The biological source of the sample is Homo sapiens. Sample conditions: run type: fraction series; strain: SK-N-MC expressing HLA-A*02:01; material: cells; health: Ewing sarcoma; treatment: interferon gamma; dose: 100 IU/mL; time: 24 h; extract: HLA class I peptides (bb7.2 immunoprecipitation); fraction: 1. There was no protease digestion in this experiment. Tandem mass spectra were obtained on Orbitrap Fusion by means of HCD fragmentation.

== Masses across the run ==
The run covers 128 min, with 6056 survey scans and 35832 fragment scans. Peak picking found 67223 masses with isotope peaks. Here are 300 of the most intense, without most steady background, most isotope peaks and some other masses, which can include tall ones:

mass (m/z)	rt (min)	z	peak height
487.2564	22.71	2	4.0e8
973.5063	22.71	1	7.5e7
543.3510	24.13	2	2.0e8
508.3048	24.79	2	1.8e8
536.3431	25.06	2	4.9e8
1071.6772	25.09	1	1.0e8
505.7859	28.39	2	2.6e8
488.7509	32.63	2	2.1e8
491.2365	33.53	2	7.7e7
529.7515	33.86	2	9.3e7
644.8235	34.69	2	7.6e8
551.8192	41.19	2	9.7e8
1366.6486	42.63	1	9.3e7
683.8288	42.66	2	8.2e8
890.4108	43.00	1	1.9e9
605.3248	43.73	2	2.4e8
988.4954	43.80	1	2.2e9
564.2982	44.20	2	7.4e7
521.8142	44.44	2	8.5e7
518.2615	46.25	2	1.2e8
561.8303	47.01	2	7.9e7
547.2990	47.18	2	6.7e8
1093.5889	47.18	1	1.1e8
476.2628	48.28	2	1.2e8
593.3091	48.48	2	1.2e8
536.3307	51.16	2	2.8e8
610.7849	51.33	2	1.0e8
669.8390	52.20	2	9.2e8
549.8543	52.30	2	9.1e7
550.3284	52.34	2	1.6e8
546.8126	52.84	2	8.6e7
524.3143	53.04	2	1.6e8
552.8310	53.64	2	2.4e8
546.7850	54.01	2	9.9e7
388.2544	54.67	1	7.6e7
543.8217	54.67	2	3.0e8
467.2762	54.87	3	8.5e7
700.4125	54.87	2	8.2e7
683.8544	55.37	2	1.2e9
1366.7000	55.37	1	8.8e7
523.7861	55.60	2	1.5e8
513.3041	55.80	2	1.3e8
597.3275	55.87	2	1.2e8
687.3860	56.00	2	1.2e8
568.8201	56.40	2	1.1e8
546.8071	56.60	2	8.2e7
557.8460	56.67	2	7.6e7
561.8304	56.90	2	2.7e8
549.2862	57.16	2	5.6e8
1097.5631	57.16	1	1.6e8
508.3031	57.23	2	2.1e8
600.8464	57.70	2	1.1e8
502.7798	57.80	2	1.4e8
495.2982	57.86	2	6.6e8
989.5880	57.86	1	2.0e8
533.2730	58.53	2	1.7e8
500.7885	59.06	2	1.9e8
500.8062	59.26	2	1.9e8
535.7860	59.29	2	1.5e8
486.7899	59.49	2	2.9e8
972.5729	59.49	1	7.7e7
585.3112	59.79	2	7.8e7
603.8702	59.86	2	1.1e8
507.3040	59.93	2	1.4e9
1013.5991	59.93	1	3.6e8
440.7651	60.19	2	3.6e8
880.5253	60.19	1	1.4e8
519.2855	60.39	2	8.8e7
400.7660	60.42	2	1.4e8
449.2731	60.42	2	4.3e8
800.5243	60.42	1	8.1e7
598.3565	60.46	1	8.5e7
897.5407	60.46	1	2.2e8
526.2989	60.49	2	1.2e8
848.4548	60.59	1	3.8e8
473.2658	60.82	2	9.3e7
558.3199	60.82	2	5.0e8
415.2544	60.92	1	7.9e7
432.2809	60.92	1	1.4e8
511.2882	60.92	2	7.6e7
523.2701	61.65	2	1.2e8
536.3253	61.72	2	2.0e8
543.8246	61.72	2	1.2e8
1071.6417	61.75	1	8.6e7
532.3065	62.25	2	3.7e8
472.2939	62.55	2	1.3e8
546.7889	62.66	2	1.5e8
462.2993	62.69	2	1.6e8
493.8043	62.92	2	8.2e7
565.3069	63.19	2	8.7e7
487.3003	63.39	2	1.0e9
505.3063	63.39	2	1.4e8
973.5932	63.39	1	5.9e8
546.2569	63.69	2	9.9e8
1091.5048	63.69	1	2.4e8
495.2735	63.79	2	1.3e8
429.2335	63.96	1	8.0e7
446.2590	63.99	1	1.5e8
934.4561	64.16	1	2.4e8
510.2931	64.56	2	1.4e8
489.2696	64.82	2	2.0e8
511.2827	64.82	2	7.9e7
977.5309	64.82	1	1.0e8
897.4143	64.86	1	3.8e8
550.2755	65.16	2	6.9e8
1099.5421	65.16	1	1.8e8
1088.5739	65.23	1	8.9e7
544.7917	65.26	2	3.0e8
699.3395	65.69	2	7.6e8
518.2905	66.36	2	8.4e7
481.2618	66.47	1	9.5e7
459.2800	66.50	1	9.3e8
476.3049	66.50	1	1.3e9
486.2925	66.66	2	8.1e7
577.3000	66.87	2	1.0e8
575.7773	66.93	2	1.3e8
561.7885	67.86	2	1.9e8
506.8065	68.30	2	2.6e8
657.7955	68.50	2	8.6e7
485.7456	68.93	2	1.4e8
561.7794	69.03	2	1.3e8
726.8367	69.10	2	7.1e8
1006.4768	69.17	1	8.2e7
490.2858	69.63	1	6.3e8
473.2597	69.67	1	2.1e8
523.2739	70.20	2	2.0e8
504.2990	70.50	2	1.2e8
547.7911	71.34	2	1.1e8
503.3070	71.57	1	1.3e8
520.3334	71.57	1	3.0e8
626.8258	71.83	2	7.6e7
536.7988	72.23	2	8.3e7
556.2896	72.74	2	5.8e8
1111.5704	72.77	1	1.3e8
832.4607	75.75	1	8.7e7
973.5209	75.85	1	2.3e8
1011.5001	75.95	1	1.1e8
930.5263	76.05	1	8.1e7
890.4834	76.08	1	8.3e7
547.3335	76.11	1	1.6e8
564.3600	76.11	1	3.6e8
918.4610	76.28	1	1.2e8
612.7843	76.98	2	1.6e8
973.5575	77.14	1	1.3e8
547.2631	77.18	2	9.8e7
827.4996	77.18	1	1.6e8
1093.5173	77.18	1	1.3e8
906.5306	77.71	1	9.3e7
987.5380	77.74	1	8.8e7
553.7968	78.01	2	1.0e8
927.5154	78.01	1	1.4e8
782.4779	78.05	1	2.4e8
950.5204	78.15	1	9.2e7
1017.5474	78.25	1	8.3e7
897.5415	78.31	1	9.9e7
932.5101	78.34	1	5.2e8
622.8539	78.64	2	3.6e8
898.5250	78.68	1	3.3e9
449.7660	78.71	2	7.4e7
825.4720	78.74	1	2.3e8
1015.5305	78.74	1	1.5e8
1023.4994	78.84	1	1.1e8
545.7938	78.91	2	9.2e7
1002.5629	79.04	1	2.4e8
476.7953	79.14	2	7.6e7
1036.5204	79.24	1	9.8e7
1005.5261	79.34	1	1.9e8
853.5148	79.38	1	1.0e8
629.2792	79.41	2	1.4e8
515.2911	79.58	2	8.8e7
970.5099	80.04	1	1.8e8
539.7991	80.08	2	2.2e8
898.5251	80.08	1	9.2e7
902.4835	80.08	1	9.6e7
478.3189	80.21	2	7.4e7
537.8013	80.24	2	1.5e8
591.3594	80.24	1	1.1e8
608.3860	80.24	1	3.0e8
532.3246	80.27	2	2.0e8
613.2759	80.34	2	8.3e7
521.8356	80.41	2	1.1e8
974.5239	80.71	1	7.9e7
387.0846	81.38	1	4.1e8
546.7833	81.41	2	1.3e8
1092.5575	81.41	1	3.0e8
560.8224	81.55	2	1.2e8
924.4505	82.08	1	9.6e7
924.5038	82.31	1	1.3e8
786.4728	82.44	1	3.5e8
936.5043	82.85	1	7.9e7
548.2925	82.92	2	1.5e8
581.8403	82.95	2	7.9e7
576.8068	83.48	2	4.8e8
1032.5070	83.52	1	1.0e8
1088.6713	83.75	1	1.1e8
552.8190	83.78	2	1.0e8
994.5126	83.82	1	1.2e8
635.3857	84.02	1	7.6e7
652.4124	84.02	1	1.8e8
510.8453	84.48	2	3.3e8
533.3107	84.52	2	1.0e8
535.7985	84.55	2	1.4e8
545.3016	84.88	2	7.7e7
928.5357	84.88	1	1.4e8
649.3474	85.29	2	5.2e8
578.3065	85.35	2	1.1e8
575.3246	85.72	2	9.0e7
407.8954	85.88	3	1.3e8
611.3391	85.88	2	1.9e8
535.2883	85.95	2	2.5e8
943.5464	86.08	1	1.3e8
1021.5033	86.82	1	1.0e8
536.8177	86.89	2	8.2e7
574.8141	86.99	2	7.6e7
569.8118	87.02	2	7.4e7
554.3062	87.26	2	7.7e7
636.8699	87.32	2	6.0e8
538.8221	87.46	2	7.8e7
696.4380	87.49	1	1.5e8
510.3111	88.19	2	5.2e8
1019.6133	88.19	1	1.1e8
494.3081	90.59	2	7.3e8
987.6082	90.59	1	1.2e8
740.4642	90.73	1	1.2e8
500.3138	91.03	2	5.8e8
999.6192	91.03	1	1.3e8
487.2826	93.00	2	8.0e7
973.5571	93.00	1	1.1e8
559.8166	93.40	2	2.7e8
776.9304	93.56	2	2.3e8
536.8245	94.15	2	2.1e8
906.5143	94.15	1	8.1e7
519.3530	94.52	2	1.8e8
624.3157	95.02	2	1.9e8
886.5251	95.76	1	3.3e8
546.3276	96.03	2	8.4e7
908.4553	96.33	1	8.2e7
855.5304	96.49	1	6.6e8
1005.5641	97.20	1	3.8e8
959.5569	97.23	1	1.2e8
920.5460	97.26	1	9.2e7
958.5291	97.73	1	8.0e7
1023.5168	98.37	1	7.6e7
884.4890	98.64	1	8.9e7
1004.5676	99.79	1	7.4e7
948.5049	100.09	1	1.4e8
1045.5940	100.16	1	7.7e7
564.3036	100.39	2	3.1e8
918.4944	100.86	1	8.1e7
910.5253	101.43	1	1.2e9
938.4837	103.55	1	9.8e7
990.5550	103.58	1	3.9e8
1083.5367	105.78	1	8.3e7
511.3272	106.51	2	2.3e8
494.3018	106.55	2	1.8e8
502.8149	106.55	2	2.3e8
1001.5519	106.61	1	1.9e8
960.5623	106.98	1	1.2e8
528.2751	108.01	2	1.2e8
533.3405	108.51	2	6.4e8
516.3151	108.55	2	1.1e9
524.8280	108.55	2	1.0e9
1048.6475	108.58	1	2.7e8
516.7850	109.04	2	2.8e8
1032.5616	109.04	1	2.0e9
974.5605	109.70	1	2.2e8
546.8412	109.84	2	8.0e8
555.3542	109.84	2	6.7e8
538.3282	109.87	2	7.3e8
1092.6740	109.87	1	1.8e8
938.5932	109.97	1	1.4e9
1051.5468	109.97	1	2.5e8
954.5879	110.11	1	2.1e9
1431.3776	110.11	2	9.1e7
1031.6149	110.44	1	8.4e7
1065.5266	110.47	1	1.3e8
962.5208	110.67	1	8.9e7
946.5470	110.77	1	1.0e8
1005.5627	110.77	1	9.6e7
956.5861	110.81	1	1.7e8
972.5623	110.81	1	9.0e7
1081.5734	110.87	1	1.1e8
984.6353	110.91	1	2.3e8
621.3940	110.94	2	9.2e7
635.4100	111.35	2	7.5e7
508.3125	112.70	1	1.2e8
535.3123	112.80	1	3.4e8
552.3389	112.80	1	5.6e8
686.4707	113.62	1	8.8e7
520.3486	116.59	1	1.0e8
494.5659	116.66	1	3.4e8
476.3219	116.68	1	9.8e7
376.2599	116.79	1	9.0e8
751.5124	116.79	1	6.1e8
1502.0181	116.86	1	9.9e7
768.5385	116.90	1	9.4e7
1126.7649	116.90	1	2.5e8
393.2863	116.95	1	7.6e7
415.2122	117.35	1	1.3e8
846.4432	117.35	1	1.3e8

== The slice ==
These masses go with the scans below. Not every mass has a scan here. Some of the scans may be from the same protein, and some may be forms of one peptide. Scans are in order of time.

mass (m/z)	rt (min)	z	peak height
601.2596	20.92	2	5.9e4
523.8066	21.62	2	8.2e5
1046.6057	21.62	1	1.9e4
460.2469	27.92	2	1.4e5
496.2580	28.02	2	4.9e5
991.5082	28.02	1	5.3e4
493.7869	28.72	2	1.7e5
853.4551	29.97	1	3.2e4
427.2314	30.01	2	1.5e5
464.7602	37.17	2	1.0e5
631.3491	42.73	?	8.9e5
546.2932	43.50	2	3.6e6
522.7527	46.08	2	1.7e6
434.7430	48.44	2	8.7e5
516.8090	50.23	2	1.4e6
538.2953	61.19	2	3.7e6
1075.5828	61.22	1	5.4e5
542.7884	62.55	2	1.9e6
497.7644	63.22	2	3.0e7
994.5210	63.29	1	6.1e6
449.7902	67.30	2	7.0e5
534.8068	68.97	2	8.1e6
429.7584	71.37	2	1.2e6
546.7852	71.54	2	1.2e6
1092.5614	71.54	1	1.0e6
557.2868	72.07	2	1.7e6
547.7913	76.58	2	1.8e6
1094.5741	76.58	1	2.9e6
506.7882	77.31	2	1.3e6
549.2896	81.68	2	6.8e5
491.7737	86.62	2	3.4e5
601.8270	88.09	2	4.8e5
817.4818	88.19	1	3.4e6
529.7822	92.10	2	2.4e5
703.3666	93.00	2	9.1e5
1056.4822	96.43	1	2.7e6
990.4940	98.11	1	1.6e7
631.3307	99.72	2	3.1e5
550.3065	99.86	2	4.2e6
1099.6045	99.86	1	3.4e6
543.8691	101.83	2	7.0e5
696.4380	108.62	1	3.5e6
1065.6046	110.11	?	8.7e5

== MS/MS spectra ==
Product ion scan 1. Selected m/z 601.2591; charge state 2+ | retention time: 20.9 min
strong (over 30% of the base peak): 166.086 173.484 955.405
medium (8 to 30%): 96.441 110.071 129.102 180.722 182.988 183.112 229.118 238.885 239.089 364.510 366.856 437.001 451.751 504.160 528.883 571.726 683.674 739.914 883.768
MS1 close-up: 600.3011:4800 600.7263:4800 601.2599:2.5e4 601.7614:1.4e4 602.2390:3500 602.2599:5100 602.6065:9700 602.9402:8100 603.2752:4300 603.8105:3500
Rank 1: unknown

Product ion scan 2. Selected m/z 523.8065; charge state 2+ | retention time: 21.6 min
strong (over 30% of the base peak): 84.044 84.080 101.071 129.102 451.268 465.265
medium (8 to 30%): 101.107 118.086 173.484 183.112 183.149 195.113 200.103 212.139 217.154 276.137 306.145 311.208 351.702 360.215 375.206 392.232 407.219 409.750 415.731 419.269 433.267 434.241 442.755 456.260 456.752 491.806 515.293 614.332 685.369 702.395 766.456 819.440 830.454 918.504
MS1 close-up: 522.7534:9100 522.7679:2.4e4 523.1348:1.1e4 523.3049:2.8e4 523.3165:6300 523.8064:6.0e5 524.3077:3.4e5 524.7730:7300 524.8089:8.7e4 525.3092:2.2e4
Rank 1: KVM[Oxidation]KAQQVV (high, 99%)
Peak annotations: 118.086 (y1+); 217.154 (y2+); 819.440 (y7+); 918.504 (y8+); 375.206 (b3+); 702.395 (b6+); 351.702 (b6++); 830.454 (b7+); 415.731 (b7++); 465.265 (b8++); 311.208 (b3-CH4SO+); 685.369 (b6-NH3+); 766.456 (b7-CH4SO+); 407.219 (b7-NH3++); 456.260 (b8-H2O++); 456.752 (b8-NH3++); 101.107 (a1+); 491.806 (p-CH4SO++); 515.293 (p-NH3++); 84.044 (Q-NH3 immonium); 84.080 (K-NH3 immonium); 101.071 (Q immonium)

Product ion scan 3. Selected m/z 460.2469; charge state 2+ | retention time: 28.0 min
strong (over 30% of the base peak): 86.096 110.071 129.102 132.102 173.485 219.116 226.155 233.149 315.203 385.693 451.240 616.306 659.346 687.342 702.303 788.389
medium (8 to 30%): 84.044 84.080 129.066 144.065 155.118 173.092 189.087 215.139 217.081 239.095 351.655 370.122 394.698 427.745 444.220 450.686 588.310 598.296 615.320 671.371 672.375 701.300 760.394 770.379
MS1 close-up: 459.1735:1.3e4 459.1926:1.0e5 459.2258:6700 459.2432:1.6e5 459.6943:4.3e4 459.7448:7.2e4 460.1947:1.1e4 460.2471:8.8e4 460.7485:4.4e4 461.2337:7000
Rank 1: ATRDATATL (high, 99%)
Peak annotations: 132.102 (y1+); 233.149 (y2+); 173.092 (b2+); 444.220 (b4+); 616.306 (b6+); 687.342 (b7+); 788.389 (b8+); 394.698 (b8++); 215.139 (y2-H2O+); 598.296 (b6-H2O+); 770.379 (b8-H2O+); 385.693 (b8-H2O++); 588.310 (a6+); 659.346 (a7+); 760.394 (a8+); 451.240 (p-H2O++); 86.096 (L/I immonium)

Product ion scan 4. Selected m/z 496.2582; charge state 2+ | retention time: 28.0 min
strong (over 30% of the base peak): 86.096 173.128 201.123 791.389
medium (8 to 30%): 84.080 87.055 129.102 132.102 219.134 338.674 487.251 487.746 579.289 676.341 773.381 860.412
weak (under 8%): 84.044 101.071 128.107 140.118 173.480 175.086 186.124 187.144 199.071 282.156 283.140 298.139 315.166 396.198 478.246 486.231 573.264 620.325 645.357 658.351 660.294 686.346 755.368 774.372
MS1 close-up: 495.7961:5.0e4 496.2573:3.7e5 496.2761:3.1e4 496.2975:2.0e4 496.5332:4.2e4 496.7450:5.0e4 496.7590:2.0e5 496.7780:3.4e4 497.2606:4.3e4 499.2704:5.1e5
Rank 1: SLNGKGESSL (high, 99%)
Peak annotations: 132.102 (y1+); 219.134 (y2+); 620.325 (y6+); 791.389 (y8+); 396.198 (y8++); 201.123 (b2+); 315.166 (b3+); 686.346 (b7+); 773.381 (b8+); 860.412 (b9+); 298.139 (b3-NH3+); 755.368 (b8-H2O+); 173.128 (a2+); 658.351 (a7+); 487.251 (p-H2O++); 487.746 (p-NH3++); 186.124 (internal GK); 84.044 (E-H2O immonium); 84.080 (K-NH3 immonium); 86.096 (L/I immonium); 87.055 (N immonium)

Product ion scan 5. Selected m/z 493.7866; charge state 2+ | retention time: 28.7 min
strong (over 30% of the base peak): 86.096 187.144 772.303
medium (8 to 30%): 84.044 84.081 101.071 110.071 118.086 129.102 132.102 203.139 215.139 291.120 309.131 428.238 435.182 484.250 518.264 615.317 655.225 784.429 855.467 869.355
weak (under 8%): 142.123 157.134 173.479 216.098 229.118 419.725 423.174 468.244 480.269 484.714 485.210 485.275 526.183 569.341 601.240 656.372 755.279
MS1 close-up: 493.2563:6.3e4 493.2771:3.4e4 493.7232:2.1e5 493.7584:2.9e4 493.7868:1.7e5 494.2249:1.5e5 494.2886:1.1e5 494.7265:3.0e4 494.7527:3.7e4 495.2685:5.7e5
Rank 1: KLAQQSQAL (high, 99%)
Peak annotations: 132.102 (y1+); 203.139 (y2+); 569.341 (b5+); 656.372 (b6+); 784.429 (b7+); 855.467 (b8+); 428.238 (b8++); 419.725 (b8-NH3++); 485.275 (p-NH3++); 84.044 (Q-NH3 immonium); 84.081 (K-NH3 immonium); 86.096 (L/I immonium); 101.071 (Q immonium)

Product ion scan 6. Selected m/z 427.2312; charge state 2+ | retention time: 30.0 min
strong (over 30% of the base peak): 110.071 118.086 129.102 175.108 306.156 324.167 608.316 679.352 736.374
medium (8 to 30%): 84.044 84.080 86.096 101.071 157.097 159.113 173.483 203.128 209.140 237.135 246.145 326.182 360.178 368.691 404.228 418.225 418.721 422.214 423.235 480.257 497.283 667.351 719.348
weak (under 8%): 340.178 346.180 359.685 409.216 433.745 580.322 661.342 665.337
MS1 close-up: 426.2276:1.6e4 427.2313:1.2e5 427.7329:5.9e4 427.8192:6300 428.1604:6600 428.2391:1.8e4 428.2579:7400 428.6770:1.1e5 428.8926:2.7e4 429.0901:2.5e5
Rank 1: SVHVGQAGV (high, 99%)
Peak annotations: 118.086 (y1+); 175.108 (y2+); 246.145 (y3+); 667.351 (y7+); 324.167 (b3+); 423.235 (b4+); 480.257 (b5+); 608.316 (b6+); 679.352 (b7+); 340.178 (b7++); 736.374 (b8+); 368.691 (b8++); 157.097 (y2-H2O+); 306.156 (b3-H2O+); 661.342 (b7-H2O+); 719.348 (b8-NH3+); 359.685 (b8-H2O++); 360.178 (b8-NH3++); 159.113 (a2+); 580.322 (a6+); 418.225 (p-H2O++); 418.721 (p-NH3++); 209.140 (internal VH-CO); 237.135 (internal VH); 422.214 (internal HVGQ); 84.044 (Q-NH3 immonium); 101.071 (Q immonium); 110.071 (H immonium)

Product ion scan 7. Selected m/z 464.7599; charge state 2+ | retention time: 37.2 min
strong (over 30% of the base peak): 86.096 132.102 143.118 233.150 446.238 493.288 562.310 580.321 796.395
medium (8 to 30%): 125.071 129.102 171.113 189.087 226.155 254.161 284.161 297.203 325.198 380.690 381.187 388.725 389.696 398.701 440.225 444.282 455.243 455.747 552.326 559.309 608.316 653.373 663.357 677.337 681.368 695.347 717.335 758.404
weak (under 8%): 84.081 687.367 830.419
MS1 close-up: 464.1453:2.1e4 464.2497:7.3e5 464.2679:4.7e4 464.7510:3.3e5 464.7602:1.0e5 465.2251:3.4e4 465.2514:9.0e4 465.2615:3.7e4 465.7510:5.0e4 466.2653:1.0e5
Rank 1: GLAQDPKSL (high, 99%)
Peak annotations: 132.102 (y1+); 444.282 (y4+); 559.309 (y5+); 687.367 (y6+); 758.404 (y7+); 171.113 (b2+); 143.118 (a2+); 84.081 (K-NH3 immonium); 86.096 (L/I immonium)

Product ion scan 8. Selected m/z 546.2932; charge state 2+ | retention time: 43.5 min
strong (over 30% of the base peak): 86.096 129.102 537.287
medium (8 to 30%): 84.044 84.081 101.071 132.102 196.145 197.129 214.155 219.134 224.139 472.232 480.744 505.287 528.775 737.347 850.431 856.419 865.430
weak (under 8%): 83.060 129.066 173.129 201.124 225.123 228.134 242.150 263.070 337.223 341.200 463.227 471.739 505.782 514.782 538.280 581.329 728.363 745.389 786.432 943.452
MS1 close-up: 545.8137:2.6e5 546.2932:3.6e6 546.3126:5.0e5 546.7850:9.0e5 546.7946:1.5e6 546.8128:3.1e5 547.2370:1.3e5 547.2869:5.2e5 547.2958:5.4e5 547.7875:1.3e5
Rank 1: QLLKDM[Oxidation]QSI (high, 99%)
Peak annotations: 132.102 (y1+); 219.134 (y2+); 737.347 (y6+); 850.431 (y7+); 242.150 (b2+); 745.389 (b6+); 480.744 (b8++); 201.124 (y2-H2O+); 786.432 (y7-CH4SO+); 224.139 (b2-H2O+); 225.123 (b2-NH3+); 337.223 (b3-H2O+); 581.329 (b5-NH3+); 728.363 (b6-NH3+); 856.419 (b7-NH3+); 943.452 (b8-NH3+); 471.739 (b8-H2O++); 472.232 (b8-NH3++); 101.071 (a1+); 214.155 (a2+); 537.287 (p-H2O++); 263.070 (internal DM[Oxidation]); 84.044 (Q-NH3 immonium); 84.081 (K-NH3 immonium); 86.096 (L/I immonium)

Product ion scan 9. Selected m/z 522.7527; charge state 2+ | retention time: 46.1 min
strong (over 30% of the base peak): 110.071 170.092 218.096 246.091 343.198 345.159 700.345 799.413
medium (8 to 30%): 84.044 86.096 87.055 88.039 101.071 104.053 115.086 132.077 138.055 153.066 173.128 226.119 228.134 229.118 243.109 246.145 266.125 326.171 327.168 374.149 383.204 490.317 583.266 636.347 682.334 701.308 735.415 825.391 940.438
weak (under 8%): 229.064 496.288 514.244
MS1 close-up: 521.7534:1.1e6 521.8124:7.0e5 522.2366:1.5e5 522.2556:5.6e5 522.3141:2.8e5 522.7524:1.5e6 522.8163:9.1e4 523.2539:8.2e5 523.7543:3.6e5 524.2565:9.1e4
Rank 1: NMVGM[Oxidation]LHQV (high, 99%)
Peak annotations: 246.145 (y2+); 383.204 (y3+); 496.288 (y4+); 700.345 (y6+); 799.413 (y7+); 246.091 (b2+); 345.159 (b3+); 228.134 (y2-H2O+); 229.118 (y2-NH3+); 636.347 (y6-CH4SO+); 735.415 (y7-CH4SO+); 229.064 (b2-NH3+); 87.055 (a1+); 218.096 (a2+); 266.125 (internal HQ); 84.044 (Q-NH3 immonium); 86.096 (L/I immonium); 101.071 (Q immonium); 104.053 (M immonium); 110.071 (H immonium)

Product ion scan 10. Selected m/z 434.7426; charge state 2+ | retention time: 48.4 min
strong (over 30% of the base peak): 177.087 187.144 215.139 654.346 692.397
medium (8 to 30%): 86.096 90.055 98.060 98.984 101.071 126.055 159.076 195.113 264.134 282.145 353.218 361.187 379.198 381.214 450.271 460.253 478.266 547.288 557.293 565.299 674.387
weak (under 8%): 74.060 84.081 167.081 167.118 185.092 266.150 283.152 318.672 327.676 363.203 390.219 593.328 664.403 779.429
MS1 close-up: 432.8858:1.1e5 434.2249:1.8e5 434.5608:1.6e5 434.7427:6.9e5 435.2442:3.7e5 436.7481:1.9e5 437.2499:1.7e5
Rank 1: TLPPPSVSA (high, 99%)
Peak annotations: 90.055 (y1+); 177.087 (y2+); 557.293 (y6+); 654.346 (y7+); 215.139 (b2+); 593.328 (b6+); 692.397 (b7+); 779.429 (b8+); 159.076 (y2-H2O+); 674.387 (b7-H2O+); 74.060 (a1+); 187.144 (a2+); 664.403 (a7+); 167.081 (internal PS-H2O); 167.118 (internal PP-CO); 185.092 (internal PS); 195.113 (internal PP); 264.134 (internal PPS-H2O); 282.145 (internal PPS); 379.198 (internal PPPS); 381.214 (internal PPSV); 478.266 (internal PPPSV); 565.299 (internal PPPSVS); 86.096 (L/I immonium)

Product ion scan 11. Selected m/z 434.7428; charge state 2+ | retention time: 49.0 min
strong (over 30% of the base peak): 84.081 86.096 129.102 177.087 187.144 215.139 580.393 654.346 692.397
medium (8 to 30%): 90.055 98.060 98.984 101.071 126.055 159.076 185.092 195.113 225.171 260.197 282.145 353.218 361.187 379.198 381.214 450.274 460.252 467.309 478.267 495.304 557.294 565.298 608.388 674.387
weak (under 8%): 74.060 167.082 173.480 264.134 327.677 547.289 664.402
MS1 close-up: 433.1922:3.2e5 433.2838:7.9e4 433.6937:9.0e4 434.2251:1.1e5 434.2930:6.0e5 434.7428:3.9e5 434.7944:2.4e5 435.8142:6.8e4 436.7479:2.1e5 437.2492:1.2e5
Same precursor as scan 10. Recurring here: scan 10's b2+, b7+, y1+, y2+, y6+ and y7+.
Rank 1: TLPPPSVSA (high, 99%)
Peak annotations: 90.055 (y1+); 177.087 (y2+); 557.294 (y6+); 654.346 (y7+); 215.139 (b2+); 692.397 (b7+); 159.076 (y2-H2O+); 674.387 (b7-H2O+); 74.060 (a1+); 187.144 (a2+); 664.402 (a7+); 167.082 (internal PS-H2O); 185.092 (internal PS); 195.113 (internal PP); 264.134 (internal PPS-H2O); 282.145 (internal PPS); 379.198 (internal PPPS); 381.214 (internal PPSV); 478.267 (internal PPPSV); 565.298 (internal PPPSVS); 86.096 (L/I immonium)

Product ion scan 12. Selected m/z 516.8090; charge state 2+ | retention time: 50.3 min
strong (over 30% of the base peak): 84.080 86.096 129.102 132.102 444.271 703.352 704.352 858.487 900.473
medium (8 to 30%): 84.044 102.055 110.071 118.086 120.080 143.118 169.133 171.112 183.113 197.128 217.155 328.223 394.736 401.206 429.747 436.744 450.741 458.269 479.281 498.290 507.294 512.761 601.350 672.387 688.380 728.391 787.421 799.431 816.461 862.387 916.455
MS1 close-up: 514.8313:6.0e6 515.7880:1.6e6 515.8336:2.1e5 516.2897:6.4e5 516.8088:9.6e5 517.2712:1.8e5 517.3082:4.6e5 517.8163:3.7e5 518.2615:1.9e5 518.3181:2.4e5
Rank 1: KLDKSPFVV (fairly high, 90%)
Peak annotations: 118.086 (y1+); 217.155 (y2+); 816.461 (b7+); 458.269 (b8++); 799.431 (b7-NH3+); 84.080 (K-NH3 immonium); 86.096 (L/I immonium); 120.080 (F immonium)

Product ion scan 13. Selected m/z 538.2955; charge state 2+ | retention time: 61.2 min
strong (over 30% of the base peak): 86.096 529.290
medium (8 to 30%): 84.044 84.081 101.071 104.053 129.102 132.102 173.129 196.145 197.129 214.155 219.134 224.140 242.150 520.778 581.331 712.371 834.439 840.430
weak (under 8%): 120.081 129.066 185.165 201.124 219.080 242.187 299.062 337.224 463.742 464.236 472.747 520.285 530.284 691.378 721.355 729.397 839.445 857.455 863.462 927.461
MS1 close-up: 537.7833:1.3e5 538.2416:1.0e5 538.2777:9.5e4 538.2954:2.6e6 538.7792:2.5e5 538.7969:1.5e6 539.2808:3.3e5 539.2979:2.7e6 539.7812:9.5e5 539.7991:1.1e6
Compared with scan 8, the neutral mass is about 16.00 Da lighter. The peaks in common include scan 8's b2+, y1+ and y2+. Shifted by that mass, divided by the ion's charge: scan 8's b6+ to 729.397, b8++ to 472.747, y6+ to 721.355, y7+ to 834.439.
Rank 1: QLLKDMQSI (high, 99%)
Peak annotations: 132.102 (y1+); 219.134 (y2+); 721.355 (y6+); 834.439 (y7+); 242.150 (b2+); 729.397 (b6+); 857.455 (b7+); 472.747 (b8++); 201.124 (y2-H2O+); 224.140 (b2-H2O+); 337.224 (b3-H2O+); 581.331 (b5-NH3+); 712.371 (b6-NH3+); 839.445 (b7-H2O+); 840.430 (b7-NH3+); 927.461 (b8-NH3+); 463.742 (b8-H2O++); 464.236 (b8-NH3++); 101.071 (a1+); 214.155 (a2+); 529.290 (p-H2O++); 242.187 (internal LK); 84.044 (Q-NH3 immonium); 84.081 (K-NH3 immonium); 86.096 (L/I immonium); 104.053 (M immonium)

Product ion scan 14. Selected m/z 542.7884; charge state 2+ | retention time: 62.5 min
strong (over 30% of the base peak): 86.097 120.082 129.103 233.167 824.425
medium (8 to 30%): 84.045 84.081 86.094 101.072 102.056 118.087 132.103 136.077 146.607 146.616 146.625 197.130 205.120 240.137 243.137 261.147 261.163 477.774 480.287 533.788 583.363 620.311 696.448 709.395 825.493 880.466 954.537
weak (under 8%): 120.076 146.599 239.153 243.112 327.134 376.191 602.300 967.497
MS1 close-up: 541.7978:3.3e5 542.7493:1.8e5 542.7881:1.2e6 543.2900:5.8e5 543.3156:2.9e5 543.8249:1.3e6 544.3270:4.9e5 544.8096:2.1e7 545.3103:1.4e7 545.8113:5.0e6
Rank 1: FIDTQKFSV (high, 99%)
Peak annotations: 118.087 (y1+); 205.120 (y2+); 480.287 (y4+); 709.395 (y6+); 824.425 (y7+); 261.163 (b2+); 376.191 (b3+); 880.466 (b7+); 967.497 (b8+); 233.167 (a2+); 533.788 (p-H2O++); 84.045 (Q-NH3 immonium); 84.081 (K-NH3 immonium); 86.097 (L/I immonium); 101.072 (Q immonium); 120.082 (F immonium)
Further peaks fit a co-eluting peptide: KVLNQLEEL (2+, m/z 543.31): 132.103 (y1+); 261.147 (y2+); 583.363 (b5+); 696.448 (b6+); 825.493 (b7+); 954.537 (b8+)

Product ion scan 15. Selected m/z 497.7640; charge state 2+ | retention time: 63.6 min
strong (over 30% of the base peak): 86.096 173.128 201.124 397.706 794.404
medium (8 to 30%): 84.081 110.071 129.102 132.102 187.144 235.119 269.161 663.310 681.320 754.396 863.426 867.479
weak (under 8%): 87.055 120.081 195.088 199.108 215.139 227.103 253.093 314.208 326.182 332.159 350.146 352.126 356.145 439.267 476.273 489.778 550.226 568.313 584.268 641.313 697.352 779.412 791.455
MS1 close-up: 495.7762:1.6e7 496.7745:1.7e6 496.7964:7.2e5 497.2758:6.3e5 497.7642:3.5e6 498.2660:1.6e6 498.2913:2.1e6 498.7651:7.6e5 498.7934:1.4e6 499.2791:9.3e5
Rank 1: SLPEEIGHL (high, 99%)
Peak annotations: 132.102 (y1+); 269.161 (y2+); 326.182 (y3+); 439.267 (y4+); 568.313 (y5+); 697.352 (y6+); 794.404 (y7+); 397.706 (y7++); 201.124 (b2+); 863.426 (b8+); 173.128 (a2+); 195.088 (internal GH); 199.108 (internal PE-CO); 227.103 (internal PE); 356.145 (internal PEE); 663.310 (internal PEEIGH); 86.096 (L/I immonium); 110.071 (H immonium)

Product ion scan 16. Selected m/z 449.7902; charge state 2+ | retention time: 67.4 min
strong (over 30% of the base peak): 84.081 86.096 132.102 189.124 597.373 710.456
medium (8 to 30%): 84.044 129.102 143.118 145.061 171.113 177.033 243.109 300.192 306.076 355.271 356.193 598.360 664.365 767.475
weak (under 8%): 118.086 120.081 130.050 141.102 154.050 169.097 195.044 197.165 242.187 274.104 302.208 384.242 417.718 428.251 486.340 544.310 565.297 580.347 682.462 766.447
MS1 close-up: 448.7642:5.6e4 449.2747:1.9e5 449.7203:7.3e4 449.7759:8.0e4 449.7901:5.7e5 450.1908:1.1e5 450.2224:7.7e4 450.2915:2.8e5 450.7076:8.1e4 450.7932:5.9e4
Rank 1: KLLGGQIGL (medium, 80%); else KLLQNIGI (very low, 20%)
Peak annotations (best match): 132.102 (y1+); 189.124 (y2+); 302.208 (y3+); 544.310 (y6+); 242.187 (b2+); 355.271 (b3+); 597.373 (b6+); 710.456 (b7+); 767.475 (b8+); 384.242 (b8++); 171.113 (y2-H2O+); 580.347 (b6-NH3+); 682.462 (a7+); 243.109 (internal GGQ); 356.193 (internal LGGQ); 84.044 (Q-NH3 immonium); 84.081 (K-NH3 immonium); 86.096 (L/I immonium)

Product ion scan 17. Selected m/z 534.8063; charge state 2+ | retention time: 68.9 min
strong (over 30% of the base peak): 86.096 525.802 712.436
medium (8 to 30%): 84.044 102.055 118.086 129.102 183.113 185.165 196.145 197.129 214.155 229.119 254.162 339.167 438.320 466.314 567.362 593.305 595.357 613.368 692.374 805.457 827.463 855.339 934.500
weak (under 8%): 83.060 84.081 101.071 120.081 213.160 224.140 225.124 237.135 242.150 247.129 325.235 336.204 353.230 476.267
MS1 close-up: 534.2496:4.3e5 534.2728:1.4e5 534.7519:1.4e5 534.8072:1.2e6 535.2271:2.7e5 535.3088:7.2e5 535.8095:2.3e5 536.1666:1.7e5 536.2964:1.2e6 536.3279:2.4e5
Rank 1: QLDPRVLEV (high, 99%)
Peak annotations: 118.086 (y1+); 247.129 (y2+); 712.436 (y6+); 827.463 (y7+); 242.150 (b2+); 476.267 (b8++); 229.119 (y2-H2O+); 224.140 (b2-H2O+); 225.124 (b2-NH3+); 339.167 (b3-H2O+); 593.305 (b5-NH3+); 692.374 (b6-NH3+); 805.457 (b7-NH3+); 934.500 (b8-NH3+); 101.071 (a1+); 214.155 (a2+); 525.802 (p-H2O++); 185.165 (internal VL-CO); 213.160 (internal VL); 254.162 (internal PR); 353.230 (internal PRV); 466.314 (internal PRVL); 595.357 (internal PRVLE); 84.044 (E-H2O immonium); 86.096 (L/I immonium); 102.055 (E immonium)

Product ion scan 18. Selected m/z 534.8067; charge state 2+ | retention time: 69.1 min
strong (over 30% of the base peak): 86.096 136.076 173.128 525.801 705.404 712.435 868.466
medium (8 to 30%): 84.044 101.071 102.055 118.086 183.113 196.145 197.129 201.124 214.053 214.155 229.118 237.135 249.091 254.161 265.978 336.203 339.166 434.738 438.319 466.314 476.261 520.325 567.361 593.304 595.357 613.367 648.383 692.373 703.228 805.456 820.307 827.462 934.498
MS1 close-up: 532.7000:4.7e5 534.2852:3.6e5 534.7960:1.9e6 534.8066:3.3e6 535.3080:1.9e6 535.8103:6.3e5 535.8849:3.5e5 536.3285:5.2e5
The same precursor as scan 17 and at about the same time. Recurring here: that scan's b8++, y1+, y6+ and y7+.
Rank 1: QLDPRVLEV (fairly high, 90%)
Peak annotations: 118.086 (y1+); 712.435 (y6+); 827.462 (y7+); 476.261 (b8++); 229.118 (y2-H2O+); 339.166 (b3-H2O+); 593.304 (b5-NH3+); 692.373 (b6-NH3+); 805.456 (b7-NH3+); 934.498 (b8-NH3+); 101.071 (a1+); 214.155 (a2+); 525.801 (p-H2O++); 254.161 (internal PR); 466.314 (internal PRVL); 595.357 (internal PRVLE); 84.044 (E-H2O immonium); 86.096 (L/I immonium); 102.055 (E immonium)
Further peaks fit a co-eluting peptide: SLYGQFRVV (2+, m/z 534.80): 201.124 (b2+); 520.325 (y4+); 648.383 (y5+); 705.404 (y6+); 868.466 (y7+)

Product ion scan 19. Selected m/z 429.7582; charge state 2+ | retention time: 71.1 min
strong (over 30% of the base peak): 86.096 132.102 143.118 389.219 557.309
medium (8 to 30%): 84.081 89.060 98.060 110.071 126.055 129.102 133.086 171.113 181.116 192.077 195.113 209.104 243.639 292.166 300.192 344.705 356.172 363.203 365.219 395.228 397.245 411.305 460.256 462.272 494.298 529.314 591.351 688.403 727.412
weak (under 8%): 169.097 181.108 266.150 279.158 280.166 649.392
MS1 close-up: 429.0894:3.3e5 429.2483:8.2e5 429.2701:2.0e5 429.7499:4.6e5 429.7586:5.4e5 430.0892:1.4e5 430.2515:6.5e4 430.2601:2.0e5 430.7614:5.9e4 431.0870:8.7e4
Rank 1: GLPPPPPAL (high, 99%)
Peak annotations: 132.102 (y1+); 300.192 (y3+); 397.245 (y4+); 494.298 (y5+); 591.351 (y6+); 688.403 (y7+); 171.113 (b2+); 365.219 (b4+); 462.272 (b5+); 727.412 (b8+); 143.118 (a2+); 169.097 (internal PA); 195.113 (internal PP); 266.150 (internal PPA); 292.166 (internal PPP); 363.203 (internal PPPA); 389.219 (internal PPPP); 460.256 (internal PPPPA); 557.309 (internal PPPPPA); 86.096 (L/I immonium)

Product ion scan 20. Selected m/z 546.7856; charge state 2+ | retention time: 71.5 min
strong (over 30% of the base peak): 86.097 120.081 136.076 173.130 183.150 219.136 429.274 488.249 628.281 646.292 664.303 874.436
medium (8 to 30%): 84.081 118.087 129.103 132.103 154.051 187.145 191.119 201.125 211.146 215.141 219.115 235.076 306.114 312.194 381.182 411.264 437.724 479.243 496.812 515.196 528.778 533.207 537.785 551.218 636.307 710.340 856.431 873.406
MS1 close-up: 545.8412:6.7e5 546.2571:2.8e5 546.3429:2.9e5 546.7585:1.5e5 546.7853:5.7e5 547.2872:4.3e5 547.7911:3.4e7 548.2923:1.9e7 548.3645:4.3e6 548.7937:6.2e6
Rank 1: SM[Oxidation]ATGSIPITV (high, 99%)
Peak annotations: 118.087 (y1+); 219.136 (y2+); 429.274 (y4+); 235.076 (b2+); 306.114 (b3+); 551.218 (b6+); 664.303 (b7+); 874.436 (b9+); 201.125 (y2-H2O+); 411.264 (y4-H2O+); 533.207 (b6-H2O+); 646.292 (b7-H2O+); 856.431 (b9-H2O+); 636.307 (a7+); 537.785 (p-H2O++); 183.150 (internal IP-CO); 187.145 (internal IT-CO); 211.146 (internal IP); 215.141 (internal IT); 312.194 (internal PIT); 86.097 (L/I immonium)

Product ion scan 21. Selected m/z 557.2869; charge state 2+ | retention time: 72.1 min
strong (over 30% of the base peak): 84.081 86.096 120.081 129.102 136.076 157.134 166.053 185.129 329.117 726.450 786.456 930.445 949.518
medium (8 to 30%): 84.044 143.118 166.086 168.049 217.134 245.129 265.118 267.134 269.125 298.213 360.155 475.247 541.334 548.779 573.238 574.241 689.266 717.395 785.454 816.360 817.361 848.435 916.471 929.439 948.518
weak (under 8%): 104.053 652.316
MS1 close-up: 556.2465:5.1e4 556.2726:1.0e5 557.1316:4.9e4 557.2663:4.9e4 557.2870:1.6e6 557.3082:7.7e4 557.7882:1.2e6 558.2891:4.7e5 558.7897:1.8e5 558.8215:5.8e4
Rank 1: ALLKDPFYM[Oxidation] (high, 99%)
Peak annotations: 166.053 (y1+); 329.117 (y2+); 573.238 (y4+); 816.360 (y6+); 929.439 (y7+); 185.129 (b2+); 298.213 (b3+); 541.334 (b5+); 785.454 (b7+); 948.518 (b8+); 265.118 (y2-CH4SO+); 157.134 (a2+); 217.134 (internal PF-CO); 245.129 (internal PF); 360.155 (internal DPF); 84.081 (K-NH3 immonium); 86.096 (L/I immonium); 104.053 (M immonium); 120.081 (F immonium); 136.076 (Y immonium)

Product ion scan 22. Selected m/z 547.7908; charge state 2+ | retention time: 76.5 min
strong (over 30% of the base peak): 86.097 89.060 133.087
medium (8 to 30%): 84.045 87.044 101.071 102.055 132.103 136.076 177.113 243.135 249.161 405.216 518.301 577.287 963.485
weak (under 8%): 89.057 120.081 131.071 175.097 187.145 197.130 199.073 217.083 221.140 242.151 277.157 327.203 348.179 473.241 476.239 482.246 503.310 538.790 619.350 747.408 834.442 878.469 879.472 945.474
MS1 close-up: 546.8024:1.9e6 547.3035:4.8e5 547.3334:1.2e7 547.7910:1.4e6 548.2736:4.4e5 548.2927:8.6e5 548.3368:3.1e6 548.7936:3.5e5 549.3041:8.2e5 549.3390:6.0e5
Rank 1: YLQLTQSEL (high, 99%)
Peak annotations: 132.103 (y1+); 348.179 (y3+); 476.239 (y4+); 577.287 (y5+); 277.157 (b2+); 405.216 (b3+); 518.301 (b4+); 619.350 (b5+); 747.408 (b6+); 834.442 (b7+); 963.485 (b8+); 243.135 (y2-H2O+); 945.474 (b8-H2O+); 249.161 (a2+); 538.790 (p-H2O++); 84.045 (E-H2O immonium); 86.097 (L/I immonium); 101.071 (Q immonium); 102.055 (E immonium); 136.076 (Y immonium)

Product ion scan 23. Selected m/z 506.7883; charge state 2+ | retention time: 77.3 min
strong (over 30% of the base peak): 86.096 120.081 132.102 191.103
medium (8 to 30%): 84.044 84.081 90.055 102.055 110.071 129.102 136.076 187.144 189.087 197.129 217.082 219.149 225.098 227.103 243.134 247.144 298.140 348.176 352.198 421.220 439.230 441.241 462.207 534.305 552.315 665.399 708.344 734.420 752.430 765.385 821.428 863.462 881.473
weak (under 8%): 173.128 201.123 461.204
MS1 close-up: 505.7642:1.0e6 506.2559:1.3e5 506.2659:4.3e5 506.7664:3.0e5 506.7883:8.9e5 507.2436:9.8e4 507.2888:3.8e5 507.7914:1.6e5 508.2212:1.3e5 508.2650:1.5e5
Rank 1: TLHSLISEL (high, 99%)
Peak annotations: 132.102 (y1+); 348.176 (y3+); 352.198 (b3+); 439.230 (b4+); 552.315 (b5+); 665.399 (b6+); 752.430 (b7+); 881.473 (b8+); 441.241 (b8++); 243.134 (y2-H2O+); 197.129 (b2-H2O+); 421.220 (b4-H2O+); 534.305 (b5-H2O+); 734.420 (b7-H2O+); 863.462 (b8-H2O+); 187.144 (a2+); 173.128 (internal SL-CO); 189.087 (internal SE-CO); 201.123 (internal SL); 217.082 (internal SE); 225.098 (internal HS); 84.044 (E-H2O immonium); 86.096 (L/I immonium); 102.055 (E immonium); 110.071 (H immonium)

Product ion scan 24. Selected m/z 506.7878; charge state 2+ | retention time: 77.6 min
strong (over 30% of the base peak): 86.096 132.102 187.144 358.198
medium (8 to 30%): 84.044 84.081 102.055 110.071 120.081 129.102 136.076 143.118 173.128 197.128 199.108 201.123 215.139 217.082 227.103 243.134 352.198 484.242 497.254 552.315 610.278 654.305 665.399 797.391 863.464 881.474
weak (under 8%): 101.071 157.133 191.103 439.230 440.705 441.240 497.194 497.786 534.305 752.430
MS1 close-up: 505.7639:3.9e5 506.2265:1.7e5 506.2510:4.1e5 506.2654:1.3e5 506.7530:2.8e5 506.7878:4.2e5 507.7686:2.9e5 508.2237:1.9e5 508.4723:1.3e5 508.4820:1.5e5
The same precursor as scan 23 and at about the same time. The peaks in common include scan 23's b3+, b4+, b5+, b6+, b7+, b8+, b8++ and y1+.
Rank 1: TLHSLISEL (high, 99%)
Peak annotations: 132.102 (y1+); 215.139 (b2+); 352.198 (b3+); 439.230 (b4+); 552.315 (b5+); 665.399 (b6+); 752.430 (b7+); 881.474 (b8+); 441.240 (b8++); 243.134 (y2-H2O+); 197.128 (b2-H2O+); 534.305 (b5-H2O+); 863.464 (b8-H2O+); 187.144 (a2+); 497.786 (p-H2O++); 173.128 (internal SL-CO); 201.123 (internal SL); 217.082 (internal SE); 84.044 (E-H2O immonium); 86.096 (L/I immonium); 102.055 (E immonium); 110.071 (H immonium)

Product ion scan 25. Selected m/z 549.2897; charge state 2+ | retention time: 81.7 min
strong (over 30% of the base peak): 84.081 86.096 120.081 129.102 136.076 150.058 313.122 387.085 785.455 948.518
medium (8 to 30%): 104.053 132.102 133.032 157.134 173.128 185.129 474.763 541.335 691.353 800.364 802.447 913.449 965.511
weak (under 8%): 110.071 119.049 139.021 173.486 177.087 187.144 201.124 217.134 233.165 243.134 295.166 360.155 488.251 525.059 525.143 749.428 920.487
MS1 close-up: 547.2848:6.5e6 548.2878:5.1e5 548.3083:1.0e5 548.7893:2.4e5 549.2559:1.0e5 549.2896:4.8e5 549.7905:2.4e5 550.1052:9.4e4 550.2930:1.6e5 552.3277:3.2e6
Against scan 21, this peptide measures about 15.99 Da lighter. Recurring here: scan 21's b2+, b5+, b7+ and b8+. Shifted by that mass: that scan's y1+ to 150.058, y2+ to 313.122, y6+ to 800.364, y7+ to 913.449.
Rank 1: ALLKDPFYM (high, 99%)
Peak annotations: 150.058 (y1+); 313.122 (y2+); 800.364 (y6+); 913.449 (y7+); 185.129 (b2+); 541.335 (b5+); 785.455 (b7+); 948.518 (b8+); 474.763 (b8++); 157.134 (a2+); 360.155 (internal DPF); 488.251 (internal KDPF); 84.081 (K-NH3 immonium); 86.096 (L/I immonium); 104.053 (M immonium); 120.081 (F immonium); 136.076 (Y immonium)

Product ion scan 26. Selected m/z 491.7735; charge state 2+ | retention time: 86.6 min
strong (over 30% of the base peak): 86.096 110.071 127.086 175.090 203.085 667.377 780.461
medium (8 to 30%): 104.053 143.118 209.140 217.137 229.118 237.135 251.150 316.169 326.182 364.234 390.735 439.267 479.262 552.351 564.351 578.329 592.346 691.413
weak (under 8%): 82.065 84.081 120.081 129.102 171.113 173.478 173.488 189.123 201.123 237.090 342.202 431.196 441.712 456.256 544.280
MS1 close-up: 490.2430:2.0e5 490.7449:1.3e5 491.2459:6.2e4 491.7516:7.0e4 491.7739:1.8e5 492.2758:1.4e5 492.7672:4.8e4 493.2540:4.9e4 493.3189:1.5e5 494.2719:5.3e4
Rank 1: AMLDLLHVA (high, 99%)
Peak annotations: 189.123 (y2+); 326.182 (y3+); 439.267 (y4+); 552.351 (y5+); 667.377 (y6+); 780.461 (y7+); 390.735 (y7++); 456.256 (y8++); 203.085 (b2+); 316.169 (b3+); 431.196 (b4+); 544.280 (b5+); 171.113 (y2-H2O+); 175.090 (a2+); 201.123 (internal LD-CO); 209.140 (internal HV-CO); 229.118 (internal LD); 237.135 (internal HV); 251.150 (internal LH); 342.202 (internal LDL); 364.234 (internal LLH); 479.262 (internal DLLH); 86.096 (L/I immonium); 104.053 (M immonium); 110.071 (H immonium)

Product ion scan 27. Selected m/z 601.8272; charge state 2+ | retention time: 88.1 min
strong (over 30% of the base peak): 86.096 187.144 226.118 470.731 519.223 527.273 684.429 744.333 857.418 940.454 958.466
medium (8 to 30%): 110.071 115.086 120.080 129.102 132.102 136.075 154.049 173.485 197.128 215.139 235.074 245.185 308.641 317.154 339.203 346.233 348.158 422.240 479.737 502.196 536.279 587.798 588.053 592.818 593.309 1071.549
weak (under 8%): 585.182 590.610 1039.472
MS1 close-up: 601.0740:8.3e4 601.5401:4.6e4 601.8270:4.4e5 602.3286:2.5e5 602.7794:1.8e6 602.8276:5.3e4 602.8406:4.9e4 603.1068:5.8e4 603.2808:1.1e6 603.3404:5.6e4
Rank 1: SM[Oxidation]LGNPQITLL (high, 99%)
Peak annotations: 132.102 (y1+); 245.185 (y2+); 346.233 (y3+); 684.429 (y6+); 235.074 (b2+); 348.158 (b3+); 519.223 (b5+); 744.333 (b7+); 857.418 (b8+); 958.466 (b9+); 1071.549 (b10+); 502.196 (b5-NH3+); 940.454 (b9-H2O+); 592.818 (p-H2O++); 593.309 (p-NH3++); 187.144 (internal IT-CO); 197.128 (internal IT-H2O); 215.139 (internal IT); 226.118 (internal PQ); 339.203 (internal PQI); 86.096 (L/I immonium)

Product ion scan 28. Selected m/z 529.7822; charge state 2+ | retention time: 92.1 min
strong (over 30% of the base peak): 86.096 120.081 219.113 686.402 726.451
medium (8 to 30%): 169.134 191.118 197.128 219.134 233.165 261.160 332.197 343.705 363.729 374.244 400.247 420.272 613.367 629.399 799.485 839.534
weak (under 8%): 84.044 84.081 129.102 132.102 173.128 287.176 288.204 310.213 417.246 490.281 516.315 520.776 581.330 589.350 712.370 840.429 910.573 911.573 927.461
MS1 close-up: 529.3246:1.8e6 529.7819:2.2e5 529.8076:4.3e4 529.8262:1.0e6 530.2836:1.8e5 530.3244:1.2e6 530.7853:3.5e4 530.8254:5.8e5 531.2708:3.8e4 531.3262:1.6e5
Against scan 13, the neutral mass is about 17.03 Da lighter. The peaks in common include that scan's y1+ and y2+. Moved by the same mass: scan 13's b6+ to 712.370, b7+ to 840.429.
Rank 1: [Gln->pyro-Glu]-QLLKDMQSI (medium, 75%); else PDLLAAMQSL (very low, 20%)
Peak annotations (best match): 132.102 (y1+); 219.134 (y2+); 581.330 (b5+); 712.370 (b6+); 840.429 (b7+); 927.461 (b8+); 84.044 (a1+); 197.128 (a2+); 310.213 (a3+); 520.776 (p-H2O++); 84.081 (K-NH3 immonium); 86.096 (L/I immonium)

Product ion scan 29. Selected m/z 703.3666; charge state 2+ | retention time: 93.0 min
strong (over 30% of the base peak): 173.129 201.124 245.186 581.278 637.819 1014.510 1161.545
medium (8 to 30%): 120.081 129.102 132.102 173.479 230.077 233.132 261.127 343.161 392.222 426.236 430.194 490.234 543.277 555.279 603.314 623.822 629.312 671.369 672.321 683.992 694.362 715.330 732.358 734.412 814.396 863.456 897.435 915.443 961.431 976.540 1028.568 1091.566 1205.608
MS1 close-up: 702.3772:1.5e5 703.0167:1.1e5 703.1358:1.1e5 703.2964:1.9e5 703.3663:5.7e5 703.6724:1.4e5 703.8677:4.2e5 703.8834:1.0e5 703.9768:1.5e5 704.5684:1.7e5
Rank 1: SLNDLEKDVM[Oxidation]LL (high, 99%)
Peak annotations: 132.102 (y1+); 245.186 (y2+); 392.222 (y3+); 734.412 (y6+); 863.456 (y7+); 976.540 (y8+); 1091.566 (y9+); 1205.608 (y10+); 603.314 (y10++); 201.124 (b2+); 430.194 (b4+); 543.277 (b5+); 672.321 (b6+); 915.443 (b8+); 1014.510 (b9+); 1161.545 (b10+); 581.278 (b10++); 637.819 (b11++); 897.435 (b8-H2O+); 173.129 (a2+); 671.369 (p-CH4SO++); 694.362 (p-H2O++); 230.077 (internal ND); 233.132 (internal M[Oxidation]L-CO); 261.127 (internal M[Oxidation]L); 343.161 (internal LND); 490.234 (internal KDVM[Oxidation])

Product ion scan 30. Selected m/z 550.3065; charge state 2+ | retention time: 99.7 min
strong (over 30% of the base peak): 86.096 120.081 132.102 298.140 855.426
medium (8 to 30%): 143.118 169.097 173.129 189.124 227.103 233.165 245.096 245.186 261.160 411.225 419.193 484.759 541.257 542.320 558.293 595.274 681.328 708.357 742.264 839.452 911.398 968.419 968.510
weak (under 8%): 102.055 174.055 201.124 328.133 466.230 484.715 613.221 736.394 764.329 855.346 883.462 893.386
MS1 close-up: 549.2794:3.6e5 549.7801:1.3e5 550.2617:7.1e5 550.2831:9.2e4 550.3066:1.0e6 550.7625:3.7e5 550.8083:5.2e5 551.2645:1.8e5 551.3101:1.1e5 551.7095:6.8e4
Rank 1: FLPEAPAELL (fairly high, 90%)
Peak annotations: 132.102 (y1+); 245.186 (y2+); 542.320 (y5+); 839.452 (y8+); 261.160 (b2+); 558.293 (b5+); 855.426 (b8+); 968.510 (b9+); 233.165 (a2+); 169.097 (internal AP); 227.103 (internal PE); 298.140 (internal PEA); 411.225 (internal LPEA); 466.230 (internal PEAPA); 595.274 (internal PEAPAE); 86.096 (L/I immonium); 102.055 (E immonium); 120.081 (F immonium)

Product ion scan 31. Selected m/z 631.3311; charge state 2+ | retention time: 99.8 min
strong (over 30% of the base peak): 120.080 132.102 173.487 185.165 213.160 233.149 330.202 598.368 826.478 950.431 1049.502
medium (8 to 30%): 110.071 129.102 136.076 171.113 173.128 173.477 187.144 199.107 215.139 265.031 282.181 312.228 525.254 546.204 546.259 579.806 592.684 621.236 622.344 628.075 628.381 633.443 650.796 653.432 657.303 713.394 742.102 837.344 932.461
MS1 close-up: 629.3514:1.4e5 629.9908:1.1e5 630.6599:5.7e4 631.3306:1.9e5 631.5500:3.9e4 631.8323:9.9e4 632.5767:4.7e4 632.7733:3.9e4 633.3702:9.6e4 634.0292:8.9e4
Rank 1: no reliable match

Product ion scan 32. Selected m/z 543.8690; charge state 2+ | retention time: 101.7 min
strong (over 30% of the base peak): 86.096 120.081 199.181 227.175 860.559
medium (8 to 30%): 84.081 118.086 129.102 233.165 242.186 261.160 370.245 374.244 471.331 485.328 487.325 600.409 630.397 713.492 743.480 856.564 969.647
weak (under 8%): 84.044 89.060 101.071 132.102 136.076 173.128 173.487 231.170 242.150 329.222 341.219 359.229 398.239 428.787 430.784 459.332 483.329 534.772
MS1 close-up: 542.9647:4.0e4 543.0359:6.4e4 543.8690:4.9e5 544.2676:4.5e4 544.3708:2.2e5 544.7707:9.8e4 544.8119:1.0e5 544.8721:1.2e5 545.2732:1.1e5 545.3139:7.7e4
Rank 1: LLFILKQLV (high, 99%)
Peak annotations: 118.086 (y1+); 231.170 (y2+); 359.229 (y3+); 713.492 (y6+); 860.559 (y7+); 430.784 (y7++); 227.175 (b2+); 374.244 (b3+); 487.325 (b4+); 600.409 (b5+); 856.564 (b7+); 428.787 (b7++); 969.647 (b8+); 485.328 (b8++); 341.219 (y3-H2O+); 199.181 (a2+); 459.332 (a4+); 233.165 (internal LF-CO); 242.150 (internal QL); 242.186 (internal LK); 261.160 (internal LF); 370.245 (internal LKQ); 483.329 (internal ILKQ); 84.044 (Q-NH3 immonium); 84.081 (K-NH3 immonium); 86.096 (L/I immonium); 101.071 (Q immonium); 120.081 (F immonium)

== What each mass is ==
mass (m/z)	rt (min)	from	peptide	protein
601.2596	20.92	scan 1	no label	-
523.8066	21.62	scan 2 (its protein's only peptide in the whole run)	KVM[Oxidation]KAQQVV	ARMC1 (rests on one peptide)
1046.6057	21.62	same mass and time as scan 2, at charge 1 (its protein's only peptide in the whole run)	KVM[Oxidation]KAQQVV	ARMC1 (rests on one peptide)
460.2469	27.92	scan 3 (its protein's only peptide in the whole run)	ATRDATATL	IRX2 (or a close relative) (rests on one peptide)
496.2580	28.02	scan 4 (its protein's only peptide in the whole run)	SLNGKGESSL	CDCA2 (rests on one peptide)
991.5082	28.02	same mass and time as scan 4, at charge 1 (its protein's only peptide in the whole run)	SLNGKGESSL	CDCA2 (rests on one peptide)
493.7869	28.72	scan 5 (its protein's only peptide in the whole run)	KLAQQSQAL	TRIM21 (rests on one peptide)
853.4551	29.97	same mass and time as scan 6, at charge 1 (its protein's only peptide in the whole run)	SVHVGQAGV	TUBA8 (or a close relative) (rests on one peptide)
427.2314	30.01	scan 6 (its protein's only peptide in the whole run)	SVHVGQAGV	TUBA8 (or a close relative) (rests on one peptide)
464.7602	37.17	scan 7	GLAQDPKSL	TTC28
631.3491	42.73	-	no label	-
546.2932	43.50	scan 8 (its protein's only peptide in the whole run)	QLLKDM[Oxidation]QSI	CEP57 (rests on one peptide)
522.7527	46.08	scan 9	NMVGM[Oxidation]LHQV	TTC28
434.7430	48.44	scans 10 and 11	TLPPPSVSA	SMARCA4
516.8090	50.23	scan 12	KLDKSPFVV	TTC28
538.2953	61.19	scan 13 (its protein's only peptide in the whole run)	QLLKDMQSI	CEP57 (rests on one peptide)
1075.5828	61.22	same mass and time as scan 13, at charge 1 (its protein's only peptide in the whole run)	QLLKDMQSI	CEP57 (rests on one peptide)
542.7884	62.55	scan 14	FIDTQKFSV	MCM2
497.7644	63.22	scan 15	SLPEEIGHL	LRCH3
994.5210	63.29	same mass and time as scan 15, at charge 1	SLPEEIGHL	LRCH3
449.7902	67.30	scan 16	KLLGGQIGL (uncertain)	GIPC1 (or a close relative), if the peptide is right
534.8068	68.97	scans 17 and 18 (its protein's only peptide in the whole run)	QLDPRVLEV	BYSL (rests on one peptide)
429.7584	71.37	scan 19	GLPPPPPAL	GIPC1
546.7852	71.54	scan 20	SM[Oxidation]ATGSIPITV	MCM2
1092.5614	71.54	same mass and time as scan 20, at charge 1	SM[Oxidation]ATGSIPITV	MCM2
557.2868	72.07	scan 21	ALLKDPFYM[Oxidation]	ME2
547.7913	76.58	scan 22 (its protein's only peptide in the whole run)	YLQLTQSEL	TTC9C (rests on one peptide)
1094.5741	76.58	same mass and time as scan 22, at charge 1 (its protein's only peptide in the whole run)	YLQLTQSEL	TTC9C (rests on one peptide)
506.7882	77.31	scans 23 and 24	TLHSLISEL	MGAT4B
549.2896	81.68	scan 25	ALLKDPFYM	ME2
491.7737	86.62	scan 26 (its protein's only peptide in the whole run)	AMLDLLHVA	ALK (rests on one peptide)
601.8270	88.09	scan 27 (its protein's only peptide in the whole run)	SM[Oxidation]LGNPQITLL	ABCA5 (rests on one peptide)
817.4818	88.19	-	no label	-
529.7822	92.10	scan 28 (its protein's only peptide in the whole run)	[Gln->pyro-Glu]-QLLKDMQSI (uncertain)	CEP57, if the peptide is right (rests on one peptide)
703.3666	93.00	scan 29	SLNDLEKDVM[Oxidation]LL	SMARCA4
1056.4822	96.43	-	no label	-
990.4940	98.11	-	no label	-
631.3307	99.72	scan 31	no label	-
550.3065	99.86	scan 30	FLPEAPAELL	MCM2
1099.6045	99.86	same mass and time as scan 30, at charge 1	FLPEAPAELL	MCM2
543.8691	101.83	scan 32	LLFILKQLV	MCM2
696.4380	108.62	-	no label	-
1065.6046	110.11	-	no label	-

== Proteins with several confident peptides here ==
- Scans 7, 9 and 12: 3 peptides of Tetratricopeptide repeat protein 28 (TTC28, Q96AY4). These scans cover residues 152-160, 190-198 and 1855-1863 of its 2481 residues.
- Scans 10, 11 and 29: 2 peptides of SWI/SNF-related matrix-associated actin-dependent regulator of chromatin subfamily A member 4 (SMARCA4, P51532). These scans cover residues 219-227 and 1521-1532 of its 1647 residues.
- Scans 14, 20, 30 and 32: 4 peptides of DNA replication licensing factor MCM2 (MCM2, P49736). These scans cover residues 247-256, 754-764, 802-810 and 832-840 of its 904 residues.